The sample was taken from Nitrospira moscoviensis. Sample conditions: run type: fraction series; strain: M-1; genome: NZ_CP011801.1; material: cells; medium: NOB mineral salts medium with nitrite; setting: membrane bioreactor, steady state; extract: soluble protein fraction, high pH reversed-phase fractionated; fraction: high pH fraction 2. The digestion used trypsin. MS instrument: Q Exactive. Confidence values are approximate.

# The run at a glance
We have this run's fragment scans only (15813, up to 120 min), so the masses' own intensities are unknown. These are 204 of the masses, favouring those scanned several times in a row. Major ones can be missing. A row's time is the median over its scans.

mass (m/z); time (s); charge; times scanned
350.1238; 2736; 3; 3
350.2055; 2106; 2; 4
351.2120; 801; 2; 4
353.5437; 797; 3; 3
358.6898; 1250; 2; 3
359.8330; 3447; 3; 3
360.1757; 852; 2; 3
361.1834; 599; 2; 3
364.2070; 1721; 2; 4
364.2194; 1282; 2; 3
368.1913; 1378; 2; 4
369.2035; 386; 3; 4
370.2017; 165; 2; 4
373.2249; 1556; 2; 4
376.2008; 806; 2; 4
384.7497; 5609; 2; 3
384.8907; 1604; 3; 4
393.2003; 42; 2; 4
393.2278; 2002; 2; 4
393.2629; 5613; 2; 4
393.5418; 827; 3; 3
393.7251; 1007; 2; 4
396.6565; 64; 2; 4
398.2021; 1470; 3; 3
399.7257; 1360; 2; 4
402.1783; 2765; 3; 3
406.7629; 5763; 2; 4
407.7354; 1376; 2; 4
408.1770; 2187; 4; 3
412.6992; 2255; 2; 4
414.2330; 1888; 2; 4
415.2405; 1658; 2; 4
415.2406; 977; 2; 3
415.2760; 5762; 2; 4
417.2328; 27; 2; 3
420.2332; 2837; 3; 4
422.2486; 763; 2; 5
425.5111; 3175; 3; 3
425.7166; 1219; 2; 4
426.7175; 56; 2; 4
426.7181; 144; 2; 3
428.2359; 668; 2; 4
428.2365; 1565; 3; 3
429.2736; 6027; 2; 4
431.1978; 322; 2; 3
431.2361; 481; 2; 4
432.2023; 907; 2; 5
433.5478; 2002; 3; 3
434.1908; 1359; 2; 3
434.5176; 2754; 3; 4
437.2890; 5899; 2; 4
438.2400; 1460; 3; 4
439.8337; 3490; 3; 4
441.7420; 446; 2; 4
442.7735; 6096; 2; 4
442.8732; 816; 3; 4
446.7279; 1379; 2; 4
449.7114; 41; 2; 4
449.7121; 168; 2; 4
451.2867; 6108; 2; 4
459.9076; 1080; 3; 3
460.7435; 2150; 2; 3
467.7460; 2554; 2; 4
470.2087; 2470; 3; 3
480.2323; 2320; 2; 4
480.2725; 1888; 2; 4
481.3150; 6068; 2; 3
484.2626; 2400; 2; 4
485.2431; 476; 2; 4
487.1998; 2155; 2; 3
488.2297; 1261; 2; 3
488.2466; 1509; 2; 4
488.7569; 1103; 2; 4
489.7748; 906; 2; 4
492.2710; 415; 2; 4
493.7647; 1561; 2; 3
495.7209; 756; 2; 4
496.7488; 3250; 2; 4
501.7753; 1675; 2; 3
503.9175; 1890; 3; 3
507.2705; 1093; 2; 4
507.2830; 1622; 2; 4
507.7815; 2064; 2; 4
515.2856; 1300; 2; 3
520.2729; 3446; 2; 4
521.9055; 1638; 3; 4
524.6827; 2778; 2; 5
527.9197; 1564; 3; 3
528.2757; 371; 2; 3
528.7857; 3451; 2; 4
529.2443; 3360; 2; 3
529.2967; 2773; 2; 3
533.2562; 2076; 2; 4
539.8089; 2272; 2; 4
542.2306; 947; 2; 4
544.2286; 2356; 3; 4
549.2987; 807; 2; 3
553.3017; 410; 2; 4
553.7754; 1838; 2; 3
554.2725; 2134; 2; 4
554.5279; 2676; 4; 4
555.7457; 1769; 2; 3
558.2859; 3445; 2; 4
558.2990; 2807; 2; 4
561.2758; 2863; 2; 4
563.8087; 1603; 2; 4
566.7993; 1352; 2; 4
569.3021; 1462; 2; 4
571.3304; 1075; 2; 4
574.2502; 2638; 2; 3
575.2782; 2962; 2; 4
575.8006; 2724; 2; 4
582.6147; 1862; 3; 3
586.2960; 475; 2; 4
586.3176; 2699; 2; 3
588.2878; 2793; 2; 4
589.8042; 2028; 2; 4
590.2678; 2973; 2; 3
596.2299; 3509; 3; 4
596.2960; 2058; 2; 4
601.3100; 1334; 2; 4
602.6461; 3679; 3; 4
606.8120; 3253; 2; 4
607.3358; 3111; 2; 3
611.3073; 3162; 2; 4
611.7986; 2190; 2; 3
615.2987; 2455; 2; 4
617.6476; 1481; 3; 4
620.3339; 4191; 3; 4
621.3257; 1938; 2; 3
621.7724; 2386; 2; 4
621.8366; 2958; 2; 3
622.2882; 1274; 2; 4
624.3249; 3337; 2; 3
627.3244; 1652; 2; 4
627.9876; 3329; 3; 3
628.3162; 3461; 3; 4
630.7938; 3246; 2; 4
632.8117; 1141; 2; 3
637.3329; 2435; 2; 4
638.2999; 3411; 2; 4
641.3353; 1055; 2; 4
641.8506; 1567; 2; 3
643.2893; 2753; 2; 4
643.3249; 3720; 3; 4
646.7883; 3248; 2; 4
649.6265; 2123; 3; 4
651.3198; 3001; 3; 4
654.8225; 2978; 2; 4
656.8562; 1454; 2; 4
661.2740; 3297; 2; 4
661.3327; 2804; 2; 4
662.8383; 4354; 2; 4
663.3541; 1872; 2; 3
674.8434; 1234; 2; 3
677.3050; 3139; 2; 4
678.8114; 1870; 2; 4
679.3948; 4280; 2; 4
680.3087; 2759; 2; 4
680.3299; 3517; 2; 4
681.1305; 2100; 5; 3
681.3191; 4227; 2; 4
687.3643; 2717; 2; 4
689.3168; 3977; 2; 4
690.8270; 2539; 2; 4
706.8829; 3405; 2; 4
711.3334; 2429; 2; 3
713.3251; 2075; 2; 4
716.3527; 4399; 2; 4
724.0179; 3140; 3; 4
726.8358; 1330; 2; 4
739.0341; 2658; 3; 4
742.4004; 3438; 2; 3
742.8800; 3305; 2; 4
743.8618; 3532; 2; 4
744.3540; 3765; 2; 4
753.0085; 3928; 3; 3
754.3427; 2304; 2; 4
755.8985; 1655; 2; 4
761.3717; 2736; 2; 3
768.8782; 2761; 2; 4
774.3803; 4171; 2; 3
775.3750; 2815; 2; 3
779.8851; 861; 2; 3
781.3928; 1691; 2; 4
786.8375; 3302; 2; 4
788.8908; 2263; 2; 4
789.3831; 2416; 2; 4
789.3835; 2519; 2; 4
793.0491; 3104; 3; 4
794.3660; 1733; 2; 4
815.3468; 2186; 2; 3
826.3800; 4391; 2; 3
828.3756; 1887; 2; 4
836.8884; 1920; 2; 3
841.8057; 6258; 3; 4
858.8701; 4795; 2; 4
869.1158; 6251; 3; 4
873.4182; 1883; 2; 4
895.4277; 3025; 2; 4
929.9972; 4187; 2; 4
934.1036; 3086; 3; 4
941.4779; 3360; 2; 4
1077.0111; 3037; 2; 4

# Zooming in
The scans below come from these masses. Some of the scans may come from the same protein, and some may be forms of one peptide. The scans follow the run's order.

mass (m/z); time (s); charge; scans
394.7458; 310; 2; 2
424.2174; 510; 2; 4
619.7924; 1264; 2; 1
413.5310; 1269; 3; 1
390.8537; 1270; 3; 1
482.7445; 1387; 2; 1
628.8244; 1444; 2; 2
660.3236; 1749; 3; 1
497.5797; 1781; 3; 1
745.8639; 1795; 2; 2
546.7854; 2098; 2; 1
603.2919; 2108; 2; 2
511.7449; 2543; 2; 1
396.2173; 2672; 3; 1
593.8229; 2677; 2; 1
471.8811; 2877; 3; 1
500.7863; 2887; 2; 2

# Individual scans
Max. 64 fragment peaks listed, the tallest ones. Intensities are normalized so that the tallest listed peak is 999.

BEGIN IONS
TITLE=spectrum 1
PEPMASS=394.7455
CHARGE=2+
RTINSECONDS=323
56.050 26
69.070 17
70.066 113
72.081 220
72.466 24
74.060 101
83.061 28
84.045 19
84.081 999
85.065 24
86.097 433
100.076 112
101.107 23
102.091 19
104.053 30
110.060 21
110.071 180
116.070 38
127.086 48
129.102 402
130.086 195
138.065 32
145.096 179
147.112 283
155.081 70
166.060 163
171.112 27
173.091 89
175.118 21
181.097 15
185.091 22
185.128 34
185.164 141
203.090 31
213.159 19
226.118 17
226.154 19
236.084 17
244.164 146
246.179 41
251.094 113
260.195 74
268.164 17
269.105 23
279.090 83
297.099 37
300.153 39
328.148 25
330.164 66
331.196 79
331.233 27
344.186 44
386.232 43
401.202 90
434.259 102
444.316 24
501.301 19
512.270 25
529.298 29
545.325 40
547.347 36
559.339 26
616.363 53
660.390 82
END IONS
Plausible peptides:
#1 KTDLAIK (very strong, 99%)
From: Uncharacterized protein (NITMOv2_3620, A0A0K2GHC3)
Labelled peaks:
- immonium K-17, 84.08
- immonium L/I, 86.10
- y1-18, 129.10
- y1, 147.11
- y1-17, 130.09
- immonium T, 74.06
- int TDLA, 401.20
- y6, 660.39
- y2, 260.20
- int TDL, 330.16
- precursor-17^2, 386.23
- int DLA, 300.15
- b5, 529.30
- y3, 331.23
- y5, 559.34
- b3-17, 328.15
- b5-17, 512.27
- y4, 444.32
- a1, 101.11
- a5, 501.30

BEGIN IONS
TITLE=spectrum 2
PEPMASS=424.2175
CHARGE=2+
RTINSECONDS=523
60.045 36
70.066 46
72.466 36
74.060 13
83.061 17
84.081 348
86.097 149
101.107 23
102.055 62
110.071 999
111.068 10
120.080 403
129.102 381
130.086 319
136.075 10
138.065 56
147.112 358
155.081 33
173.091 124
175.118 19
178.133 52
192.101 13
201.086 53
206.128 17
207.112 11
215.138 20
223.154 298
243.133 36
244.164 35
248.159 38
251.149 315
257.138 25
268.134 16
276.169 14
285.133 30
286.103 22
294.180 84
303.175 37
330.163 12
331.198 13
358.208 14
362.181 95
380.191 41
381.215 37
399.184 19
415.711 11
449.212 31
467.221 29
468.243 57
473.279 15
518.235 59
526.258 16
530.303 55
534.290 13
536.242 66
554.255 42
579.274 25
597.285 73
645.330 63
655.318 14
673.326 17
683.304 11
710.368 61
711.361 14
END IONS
Plausible peptides:
#1 HLESSFK (very strong, 99%)
From: Uncharacterized protein (NITMOv2_3620, A0A0K2GHC3)
Labelled peaks:
- immonium H, 110.07
- immonium F, 120.08
- y1-18, 129.10
- y1, 147.11
- immonium K-17, 84.08
- y1-17, 130.09
- b2, 251.15
- a2, 223.15
- immonium L/I, 86.10
- b3-18, 362.18
- y2, 294.18
- y5, 597.29
- b5-18, 536.24
- immonium E, 102.06
- y6, 710.37
- y4, 468.24
- b5, 554.26
- b3, 380.19
- y3, 381.22
- int LE, 243.13
- immonium S, 60.05
- b4-18, 449.21
- b4, 467.22
- y5-18, 579.27
- immonium K, 101.11
- int LE-28, 215.14
- a5, 526.26
- y2-18, 276.17
- int LES, 330.16
Likely also present: AEDGGIGAR (2+), giving y1 175.12, b2 201.09, y3 303.18, y5 473.28, y6 530.30, y7 645.33

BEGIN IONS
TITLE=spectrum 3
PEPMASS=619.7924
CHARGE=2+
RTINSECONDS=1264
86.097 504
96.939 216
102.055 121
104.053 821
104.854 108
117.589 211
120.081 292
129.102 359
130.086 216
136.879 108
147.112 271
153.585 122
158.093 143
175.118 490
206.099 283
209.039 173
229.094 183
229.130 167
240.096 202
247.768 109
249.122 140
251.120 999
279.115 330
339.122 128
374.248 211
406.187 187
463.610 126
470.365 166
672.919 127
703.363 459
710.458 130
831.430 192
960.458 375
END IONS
Plausible peptides:
#1 MFEQAEEARK (very strong, 99%)
From: Uncharacterized protein (NITMOv2_3620, A0A0K2GHC3)
Labelled peaks:
- a2, 251.12
- immonium M, 104.05
- y6, 703.36
- y8, 960.46
- y1-18, 129.10
- b2, 279.12
- immonium F, 120.08
- y1, 147.11
- y1-17, 130.09
- y3, 374.25
- y7, 831.43
- immonium E, 102.06

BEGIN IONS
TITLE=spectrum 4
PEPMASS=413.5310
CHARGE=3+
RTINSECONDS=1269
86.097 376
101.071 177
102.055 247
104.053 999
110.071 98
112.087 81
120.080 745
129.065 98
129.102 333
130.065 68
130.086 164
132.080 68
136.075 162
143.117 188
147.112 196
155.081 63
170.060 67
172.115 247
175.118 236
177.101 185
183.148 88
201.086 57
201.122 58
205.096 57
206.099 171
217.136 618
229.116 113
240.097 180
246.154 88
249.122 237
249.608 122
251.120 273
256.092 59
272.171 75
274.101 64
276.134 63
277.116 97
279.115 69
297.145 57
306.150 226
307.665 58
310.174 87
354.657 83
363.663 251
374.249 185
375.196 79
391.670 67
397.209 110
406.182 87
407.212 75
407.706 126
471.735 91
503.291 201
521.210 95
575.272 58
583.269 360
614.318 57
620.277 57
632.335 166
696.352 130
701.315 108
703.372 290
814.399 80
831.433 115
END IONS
Same neutral mass as scan 3, at another charge and at about the same time. Shared peaks include that scan's b2, y1, y3, y6 and y7.
Plausible peptides:
#1 MFEQAEEARK (very strong, 99%)
From: Uncharacterized protein (NITMOv2_3620, A0A0K2GHC3)
Labelled peaks:
- immonium M, 104.05
- immonium F, 120.08
- y1-18, 129.10
- y6, 703.37
- a2, 251.12
- immonium E, 102.06
- y4, 503.29
- y1, 147.11
- y3, 374.25
- immonium Q, 101.07
- y5, 632.34
- y1-17, 130.09
- y7-17^2, 407.71
- y7, 831.43
- y8-18^2, 471.74
- immonium R-17, 112.09
- y7-17, 814.40
- y7-18^2, 407.21
- b2, 279.12
- y5-18^2, 307.67
- y5-18, 614.32

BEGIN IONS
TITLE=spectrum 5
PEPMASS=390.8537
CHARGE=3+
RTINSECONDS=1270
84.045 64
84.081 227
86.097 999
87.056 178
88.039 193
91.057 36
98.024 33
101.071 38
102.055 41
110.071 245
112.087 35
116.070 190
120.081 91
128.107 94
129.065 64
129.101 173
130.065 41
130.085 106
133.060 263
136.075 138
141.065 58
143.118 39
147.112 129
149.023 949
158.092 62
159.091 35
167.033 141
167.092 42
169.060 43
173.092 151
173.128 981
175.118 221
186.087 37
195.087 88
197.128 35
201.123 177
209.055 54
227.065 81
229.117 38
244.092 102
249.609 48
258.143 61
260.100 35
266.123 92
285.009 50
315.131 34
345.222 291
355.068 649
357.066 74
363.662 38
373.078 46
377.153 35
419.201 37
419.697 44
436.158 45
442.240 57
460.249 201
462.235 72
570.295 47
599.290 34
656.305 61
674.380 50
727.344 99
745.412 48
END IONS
Plausible peptides:
#1 SIDQAGHWEK (very strong, 99%)
From: Sortilin N-terminal domain-containing protein (NITMOv2_0612, A0A0K2G7W5)
Labelled peaks:
- immonium L/I, 86.10
- a2, 173.13
- immonium H, 110.07
- immonium K-17, 84.08
- immonium D, 88.04
- b2, 201.12
- y1-18, 129.10
- y1, 147.11
- y1-17, 130.09
- y6, 727.34
- int AGH, 266.12
- y3, 462.24
- immonium E-18, 84.05
- y2-18, 258.14
- y5, 656.31
- y7-17^2, 419.70
- immonium E, 102.06
- immonium Q, 101.07
- y7-18^2, 419.20
- immonium W, 159.09
- y4, 599.29
- int DQA, 315.13

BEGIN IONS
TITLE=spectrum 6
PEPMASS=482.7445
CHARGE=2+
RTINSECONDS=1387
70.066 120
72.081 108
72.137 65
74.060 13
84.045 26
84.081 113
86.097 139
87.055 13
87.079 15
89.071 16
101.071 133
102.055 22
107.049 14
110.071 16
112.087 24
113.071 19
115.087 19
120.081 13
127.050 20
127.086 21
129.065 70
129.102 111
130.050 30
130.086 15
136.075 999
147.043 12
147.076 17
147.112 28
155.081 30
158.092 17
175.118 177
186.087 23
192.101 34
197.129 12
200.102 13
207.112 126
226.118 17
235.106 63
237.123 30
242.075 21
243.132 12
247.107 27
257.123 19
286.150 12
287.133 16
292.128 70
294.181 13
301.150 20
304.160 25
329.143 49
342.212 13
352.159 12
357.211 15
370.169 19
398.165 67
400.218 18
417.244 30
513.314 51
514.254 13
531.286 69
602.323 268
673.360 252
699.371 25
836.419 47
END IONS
Plausible peptides:
#1 GAYAANLER (very strong, 99%)
From: Proline--tRNA ligase (proS, A0A0K2GAC6)
Labelled peaks:
- immonium Y, 136.08
- y5, 602.32
- y6, 673.36
- y1, 175.12
- immonium L/I, 86.10
- a2, 101.07
- int AY-28, 207.11
- b2, 129.07
- b3, 292.13
- y4, 531.29
- int AY, 235.11
- y7, 836.42
- y3, 417.24
- immonium E-18, 84.05
- y2, 304.16
- immonium R-17, 112.09
- int AN, 186.09
- immonium E, 102.06
- int AAN, 257.12
- y3-17, 400.22
- y1-17, 158.09
- y2-17, 287.13
- immonium N, 87.06
- int LE, 243.13
- y2-18, 286.15

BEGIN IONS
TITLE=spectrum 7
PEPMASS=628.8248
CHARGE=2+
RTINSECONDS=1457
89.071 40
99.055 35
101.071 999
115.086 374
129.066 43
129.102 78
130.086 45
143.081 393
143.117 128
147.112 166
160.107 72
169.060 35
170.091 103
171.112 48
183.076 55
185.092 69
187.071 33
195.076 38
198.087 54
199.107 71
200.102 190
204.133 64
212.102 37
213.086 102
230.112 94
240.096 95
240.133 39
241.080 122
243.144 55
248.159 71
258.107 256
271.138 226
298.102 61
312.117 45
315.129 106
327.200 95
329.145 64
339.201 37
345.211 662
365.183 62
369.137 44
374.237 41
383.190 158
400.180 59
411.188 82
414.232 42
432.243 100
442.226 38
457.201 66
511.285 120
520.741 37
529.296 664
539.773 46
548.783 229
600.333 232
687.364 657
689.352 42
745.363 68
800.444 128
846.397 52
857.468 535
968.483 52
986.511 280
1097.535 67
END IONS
Plausible peptides:
#1 AAQEGISAPSPTK (very strong, 99%)
From: Uncharacterized protein (NITMOv2_0580, A0A0K2G7S0)
Labelled peaks:
- immonium Q, 101.07
- y5, 529.30
- y3, 345.21
- y7, 687.36
- y9, 857.47
- b2, 143.08
- a2, 115.09
- y10, 986.51
- int QE, 258.11
- y6, 600.33
- y11-18^2, 548.78
- b3, 271.14
- int AQ, 200.10
- y1, 147.11
- int PSPT, 383.19
- int GI-28, 143.12
- y8, 800.44
- y5-18, 511.29
- int QEG, 315.13
- y4, 432.24
- int QE-18, 240.10
- y3-18, 327.20
- int QE-28, 230.11
- y1-18, 129.10
- int PT, 199.11
- y2, 248.16
- int PS, 185.09
- y11-17, 1097.54
- b5, 457.20
- int AQE, 329.15
- b4, 400.18
- a3, 243.14
- int GI, 171.11
- y1-17, 130.09
- y4-18, 414.23
- int EG-18, 169.06
- int EG, 187.07

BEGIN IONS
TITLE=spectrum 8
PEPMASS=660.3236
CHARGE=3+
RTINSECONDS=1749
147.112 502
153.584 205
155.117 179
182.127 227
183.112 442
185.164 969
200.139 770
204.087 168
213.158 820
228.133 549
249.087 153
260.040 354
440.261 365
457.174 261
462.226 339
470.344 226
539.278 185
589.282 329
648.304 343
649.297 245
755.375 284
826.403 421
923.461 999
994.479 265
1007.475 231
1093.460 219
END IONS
Plausible peptides:
#1 QVLGPGQGTM(ox)APAGEEHGVK (strong, 90%)
From: Cupin type-2 domain-containing protein (NITMOv2_3236, A0A0K2GFA1)
Labelled peaks:
- y9, 923.46
- int VL-28, 185.16
- int VL, 213.16
- a2, 200.14
- b2, 228.13
- y1, 147.11
- y8, 826.40
- y4, 440.26
- y9^2, 462.23
- y7, 755.38
- y10, 994.48
- int TM(ox), 249.09

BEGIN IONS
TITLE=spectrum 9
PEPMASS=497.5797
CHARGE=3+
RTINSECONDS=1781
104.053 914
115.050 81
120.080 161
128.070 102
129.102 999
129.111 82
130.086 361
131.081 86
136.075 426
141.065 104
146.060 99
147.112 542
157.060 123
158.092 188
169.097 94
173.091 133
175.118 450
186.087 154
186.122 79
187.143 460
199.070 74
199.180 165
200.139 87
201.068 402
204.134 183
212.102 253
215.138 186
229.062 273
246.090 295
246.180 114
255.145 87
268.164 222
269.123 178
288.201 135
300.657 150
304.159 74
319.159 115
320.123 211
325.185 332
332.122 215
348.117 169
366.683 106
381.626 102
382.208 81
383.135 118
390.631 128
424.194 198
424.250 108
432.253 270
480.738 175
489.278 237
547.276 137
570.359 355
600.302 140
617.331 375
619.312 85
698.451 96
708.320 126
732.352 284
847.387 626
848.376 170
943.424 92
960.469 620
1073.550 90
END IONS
Plausible peptides:
#1 MNATILDDQGKER (very strong, 99%)
From: Proline--tRNA ligase (proS, A0A0K2GAC6)
Labelled peaks:
- immonium M, 104.05
- y7, 847.39
- y8, 960.47
- y1, 175.12
- y5, 617.33
- b2, 246.09
- y6, 732.35
- b2-17, 229.06
- y3, 432.25
- y4, 489.28
- y7^2, 424.19
- y1-17, 158.09
- y8^2, 480.74
- y5-17^2, 300.66
- y5-17, 600.30
- y6^2, 366.68
- y9, 1073.55
- y2, 304.16

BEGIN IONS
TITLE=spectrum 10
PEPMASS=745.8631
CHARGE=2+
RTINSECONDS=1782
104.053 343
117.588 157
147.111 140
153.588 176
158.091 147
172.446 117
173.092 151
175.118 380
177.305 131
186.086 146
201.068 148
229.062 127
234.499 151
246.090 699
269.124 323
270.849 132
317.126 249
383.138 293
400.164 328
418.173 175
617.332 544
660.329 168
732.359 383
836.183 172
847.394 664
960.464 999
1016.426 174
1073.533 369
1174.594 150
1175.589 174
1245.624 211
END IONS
The same neutral mass as scan 9, in a different charge state and at about the same time. Shared peaks include scan 9's b2, y1, y5, y6, y7, y8 and y9.
Plausible peptides:
#1 MNATILDDQGKER (very strong, 99%)
From: Proline--tRNA ligase (proS, A0A0K2GAC6)
Labelled peaks:
- y8, 960.46
- b2, 246.09
- y7, 847.39
- y5, 617.33
- y6, 732.36
- y1, 175.12
- y9, 1073.53
- immonium M, 104.05
- b4-18, 400.16
- b3, 317.13
- y11, 1245.62
- b4, 418.17
- y10 iso1, 1175.59
- int AT, 173.09
- y10, 1174.59
- y1-17, 158.09
- int NA, 186.09
- b2-17, 229.06

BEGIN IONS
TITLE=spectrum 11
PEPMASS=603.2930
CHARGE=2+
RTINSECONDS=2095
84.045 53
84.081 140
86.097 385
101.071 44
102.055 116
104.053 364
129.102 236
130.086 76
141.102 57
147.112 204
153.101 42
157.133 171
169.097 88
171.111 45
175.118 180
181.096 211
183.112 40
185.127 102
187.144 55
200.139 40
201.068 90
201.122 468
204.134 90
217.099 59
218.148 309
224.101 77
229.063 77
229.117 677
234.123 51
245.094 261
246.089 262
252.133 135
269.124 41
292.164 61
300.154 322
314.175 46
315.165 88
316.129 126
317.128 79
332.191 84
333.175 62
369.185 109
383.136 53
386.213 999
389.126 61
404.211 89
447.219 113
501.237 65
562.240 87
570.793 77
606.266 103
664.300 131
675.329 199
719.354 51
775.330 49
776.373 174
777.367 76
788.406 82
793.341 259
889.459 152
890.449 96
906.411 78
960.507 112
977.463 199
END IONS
Compared with scan 10, this peptide measures about 285.14 Da lighter. Recurring here: scan 10's b2 and b3. Shifted by that mass: scan 10's y5 to 332.19 (y3 here), y6 to 447.22 (y4 here), y7 to 562.24 (y5 here), y8 to 675.33 (y6 here), y9 to 788.41 (y7 here).
Plausible peptides:
#1 MNATILDDQGK (very strong, 99%)
From: Proline--tRNA ligase (proS, A0A0K2GAC6)
Labelled peaks:
- immonium L/I, 86.10
- immonium M, 104.05
- b2, 246.09
- y1-18, 129.10
- y1, 147.11
- y6, 675.33
- y8, 889.46
- immonium K-17, 84.08
- y4, 447.22
- y9, 960.51
- y2, 204.13
- y3-17, 315.17
- y5, 562.24
- y3, 332.19
- y7, 788.41
- b3, 317.13
- b2-17, 229.06
- y1-17, 130.09
- immonium Q-17, 84.05
- immonium Q, 101.07
Likely also present: M(ox)PALGLSDADAK (2+), giving y2 218.15, b2 245.09, b3 316.13, y3 333.18, y4 404.21, y6 606.27, y7 719.35, y8 776.37

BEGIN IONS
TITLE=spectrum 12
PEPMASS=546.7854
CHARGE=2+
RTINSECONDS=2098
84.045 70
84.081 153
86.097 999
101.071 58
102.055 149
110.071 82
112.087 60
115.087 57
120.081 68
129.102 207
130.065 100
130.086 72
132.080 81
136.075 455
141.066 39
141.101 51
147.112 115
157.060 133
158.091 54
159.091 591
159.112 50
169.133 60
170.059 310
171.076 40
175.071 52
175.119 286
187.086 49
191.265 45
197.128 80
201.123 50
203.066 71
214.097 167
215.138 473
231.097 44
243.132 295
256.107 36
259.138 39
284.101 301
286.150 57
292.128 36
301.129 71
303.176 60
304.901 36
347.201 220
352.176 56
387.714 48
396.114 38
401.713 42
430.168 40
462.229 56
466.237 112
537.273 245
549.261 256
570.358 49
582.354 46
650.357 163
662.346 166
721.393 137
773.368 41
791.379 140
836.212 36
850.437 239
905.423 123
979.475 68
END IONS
Plausible peptides:
#1 LEEALAYQR (very strong, 99%)
From: protein-secreting ATPase (gspE, A0A0K2GD48)
Labelled peaks:
- immonium L/I, 86.10
- a2, 215.14
- immonium Y, 136.08
- b2, 243.13
- y1, 175.12
- y4, 537.27
- y7, 850.44
- y5, 650.36
- immonium E, 102.06
- y6, 721.39
- y3, 466.24
- immonium E-18, 84.05
- y8, 979.48
- immonium R-17, 112.09
- y2, 303.18
- immonium Q, 101.07
- y2-17, 286.15
- y1-17, 158.09
- int YQ, 292.13
Likely also present: WNELSDATR (2+), giving b2 301.13, y3 347.20, b3 430.17, y4 462.23, y5 549.26, y6 662.35, y7 791.38, y8 905.42

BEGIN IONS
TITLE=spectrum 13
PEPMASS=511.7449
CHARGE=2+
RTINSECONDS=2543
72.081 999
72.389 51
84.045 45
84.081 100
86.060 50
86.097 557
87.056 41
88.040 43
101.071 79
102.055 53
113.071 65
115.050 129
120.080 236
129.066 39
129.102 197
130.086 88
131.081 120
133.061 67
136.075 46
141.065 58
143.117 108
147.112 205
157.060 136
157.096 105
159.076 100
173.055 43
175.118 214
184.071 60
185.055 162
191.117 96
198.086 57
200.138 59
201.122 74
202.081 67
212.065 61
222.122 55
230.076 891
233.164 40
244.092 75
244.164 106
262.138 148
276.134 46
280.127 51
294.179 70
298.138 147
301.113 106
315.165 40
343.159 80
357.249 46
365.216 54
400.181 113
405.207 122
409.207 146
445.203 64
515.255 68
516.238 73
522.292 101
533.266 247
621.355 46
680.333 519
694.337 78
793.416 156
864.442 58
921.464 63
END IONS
Plausible peptides:
#1 NN(deam)IFQTER (weak, 50%)
#2 N(deam)NIFQTER (weak, 45%)
From: Cupin type-2 domain-containing protein (NITMOv2_3236, A0A0K2GFA1)
Labelled peaks under the best match:
- b2, 230.08
- immonium L/I, 86.10
- y5, 680.33
- y4, 533.27
- immonium F, 120.08
- y1, 175.12
- y6, 793.42
- y3, 405.21
- b3, 343.16
- immonium Q, 101.07
- y4-17, 516.24
- y4-18, 515.26
- a2, 202.08
- b2-18, 212.07
- immonium E, 102.06
- int FQ, 276.13
- immonium E-18, 84.05
- a1, 87.06
- a3, 315.17

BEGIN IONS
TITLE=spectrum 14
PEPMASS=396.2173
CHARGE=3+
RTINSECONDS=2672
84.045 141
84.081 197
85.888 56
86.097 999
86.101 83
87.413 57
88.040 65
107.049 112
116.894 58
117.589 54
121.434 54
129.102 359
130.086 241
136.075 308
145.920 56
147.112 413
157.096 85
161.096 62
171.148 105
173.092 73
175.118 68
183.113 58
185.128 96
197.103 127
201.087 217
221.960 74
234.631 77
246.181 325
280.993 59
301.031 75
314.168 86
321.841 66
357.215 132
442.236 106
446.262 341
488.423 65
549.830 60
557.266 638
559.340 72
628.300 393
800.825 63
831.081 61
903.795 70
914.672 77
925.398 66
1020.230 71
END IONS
Plausible peptides:
#1 GRLDDALAEVK (very strong, 99%)
From: Uncharacterized protein (NITMOv2_3620, A0A0K2GHC3)
Labelled peaks:
- immonium L/I, 86.10
- b5, 557.27
- y1, 147.11
- b6, 628.30
- y1-18, 129.10
- y4, 446.26
- y2, 246.18
- y1-17, 130.09
- int AE, 201.09
- immonium K-17, 84.08
- immonium E-18, 84.05
- y3-18, 357.22
- b2-17, 197.10
- b4, 442.24
- int AL, 185.13
- int LAE, 314.17
- int AE-28, 173.09
- y5, 559.34
- immonium D, 88.04

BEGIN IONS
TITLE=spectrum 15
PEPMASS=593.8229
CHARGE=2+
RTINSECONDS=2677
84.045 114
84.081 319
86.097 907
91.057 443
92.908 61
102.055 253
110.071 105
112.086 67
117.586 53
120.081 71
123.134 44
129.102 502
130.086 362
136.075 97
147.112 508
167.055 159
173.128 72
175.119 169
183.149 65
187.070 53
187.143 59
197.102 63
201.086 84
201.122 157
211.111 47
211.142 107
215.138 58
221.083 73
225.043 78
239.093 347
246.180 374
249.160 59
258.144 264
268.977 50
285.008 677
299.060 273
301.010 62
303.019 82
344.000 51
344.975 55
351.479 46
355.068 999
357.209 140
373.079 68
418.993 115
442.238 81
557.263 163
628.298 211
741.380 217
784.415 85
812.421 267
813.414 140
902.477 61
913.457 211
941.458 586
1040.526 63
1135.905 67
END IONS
The same neutral mass as scan 14, at another charge and at about the same time. The peaks in common include scan 14's b4, b5, b6, y1 and y2.
Plausible peptides:
#1 GRLDDALAEVK (very strong, 99%)
From: Uncharacterized protein (NITMOv2_3620, A0A0K2GHC3)
Labelled peaks:
- immonium L/I, 86.10
- b9, 941.46
- y1, 147.11
- y1-18, 129.10
- y2, 246.18
- y1-17, 130.09
- immonium K-17, 84.08
- b8, 812.42
- immonium E, 102.06
- b7, 741.38
- b6, 628.30
- b5, 557.26
- y3-18, 357.21
- immonium E-18, 84.05
- b4, 442.24
- immonium R-17, 112.09
- b2-17, 197.10
- b10, 1040.53

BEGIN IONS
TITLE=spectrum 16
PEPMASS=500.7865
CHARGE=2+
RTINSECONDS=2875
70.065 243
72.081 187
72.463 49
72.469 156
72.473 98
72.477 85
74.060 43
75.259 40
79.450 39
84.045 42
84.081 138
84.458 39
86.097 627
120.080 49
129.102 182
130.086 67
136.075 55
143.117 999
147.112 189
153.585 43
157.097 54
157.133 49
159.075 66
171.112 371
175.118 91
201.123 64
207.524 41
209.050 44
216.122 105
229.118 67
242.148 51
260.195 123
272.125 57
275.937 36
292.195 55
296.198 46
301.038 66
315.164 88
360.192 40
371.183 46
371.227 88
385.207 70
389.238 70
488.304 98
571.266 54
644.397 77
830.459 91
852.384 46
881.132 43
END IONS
Plausible peptides:
#1 GLADGVVEIK (very strong, 99%)
From: Proline--tRNA ligase (proS, A0A0K2GAC6)
Labelled peaks:
- a2, 143.12
- immonium L/I, 86.10
- b2, 171.11
- y1, 147.11
- immonium V, 72.08
- y1-18, 129.10
- immonium K-17, 84.08
- y2, 260.20
- y4, 488.30
- y8, 830.46
- y3-18, 371.23
- y6, 644.40
- int GVVE, 385.21
- y3, 389.24
- int VE, 229.12
- y1-17, 130.09
- int VE-28, 201.12
- int GV, 157.10
- b3, 242.15
- immonium E-18, 84.05

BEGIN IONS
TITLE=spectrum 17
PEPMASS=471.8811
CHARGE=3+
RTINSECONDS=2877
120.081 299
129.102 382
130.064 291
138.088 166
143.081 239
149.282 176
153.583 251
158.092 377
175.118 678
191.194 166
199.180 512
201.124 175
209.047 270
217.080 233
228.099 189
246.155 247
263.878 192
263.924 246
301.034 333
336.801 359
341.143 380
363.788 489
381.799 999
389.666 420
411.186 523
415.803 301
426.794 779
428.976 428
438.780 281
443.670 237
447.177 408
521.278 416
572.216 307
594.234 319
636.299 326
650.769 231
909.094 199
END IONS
Plausible peptides:
#1 LLATEPDDFQAR plus a calcium ion in place of two protons (+37.947 Da), site not determined (strong, 90%)
From: Uncharacterized protein (NITMOv2_3620, A0A0K2GHC3)
Labelled peaks:
- y1, 175.12
- a2, 199.18
- y4, 521.28
- y1-17, 158.09
- y5, 636.30
- y10^2, 594.23
- immonium F, 120.08
- y2, 246.16
- y7^2, 443.67
- y11^2, 650.77

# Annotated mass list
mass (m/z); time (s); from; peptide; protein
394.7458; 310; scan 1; KTDLAIK; Uncharacterized protein (A0A0K2GHC3)
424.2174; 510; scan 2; HLESSFK; Uncharacterized protein (A0A0K2GHC3)
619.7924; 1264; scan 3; MFEQAEEARK; Uncharacterized protein (A0A0K2GHC3)
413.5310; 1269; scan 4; MFEQAEEARK; Uncharacterized protein (A0A0K2GHC3)
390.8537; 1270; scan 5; SIDQAGHWEK; Sortilin N-terminal domain-containing protein (A0A0K2G7W5)
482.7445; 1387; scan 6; GAYAANLER; proS
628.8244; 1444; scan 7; AAQEGISAPSPTK; Uncharacterized protein (A0A0K2G7S0)
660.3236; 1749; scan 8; QVLGPGQGTM(ox)APAGEEHGVK; Cupin type-2 domain-containing protein (A0A0K2GFA1)
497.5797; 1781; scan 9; MNATILDDQGKER; proS
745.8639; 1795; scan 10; MNATILDDQGKER; proS
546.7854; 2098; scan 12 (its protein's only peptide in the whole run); LEEALAYQR; gspE (rests on one peptide)
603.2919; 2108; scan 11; MNATILDDQGK; proS
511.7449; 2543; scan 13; NN(deam)IFQTER (site uncertain); Cupin type-2 domain-containing protein (A0A0K2GFA1)
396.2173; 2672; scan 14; GRLDDALAEVK; Uncharacterized protein (A0A0K2GHC3)
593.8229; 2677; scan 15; GRLDDALAEVK; Uncharacterized protein (A0A0K2GHC3)
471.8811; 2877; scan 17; LLATEPDDFQAR with a calcium ion in place of two protons (+37.947 Da) (unlocalised); Uncharacterized protein (A0A0K2GHC3)
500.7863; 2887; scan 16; GLADGVVEIK; proS

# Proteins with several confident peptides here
- Scans 1, 2, 3, 4, 14, 15 and 17: 5 peptides of Uncharacterized protein (NITMOv2_3620, A0A0K2GHC3). These scans cover residues 36-47, 58-68, 195-201, 211-217 and 245-254 of its 270 residues.
- Scans 6, 9, 10, 11 and 16: 4 peptides of Proline--tRNA ligase (proS, A0A0K2GAC6). These scans cover residues 227-235, 420-432 and 531-540 of its 567 residues.
- Scans 8 and 13: 2 peptides of Cupin type-2 domain-containing protein (NITMOv2_3236, A0A0K2GFA1). These scans cover residues 20-27 and 69-88 of its 105 residues.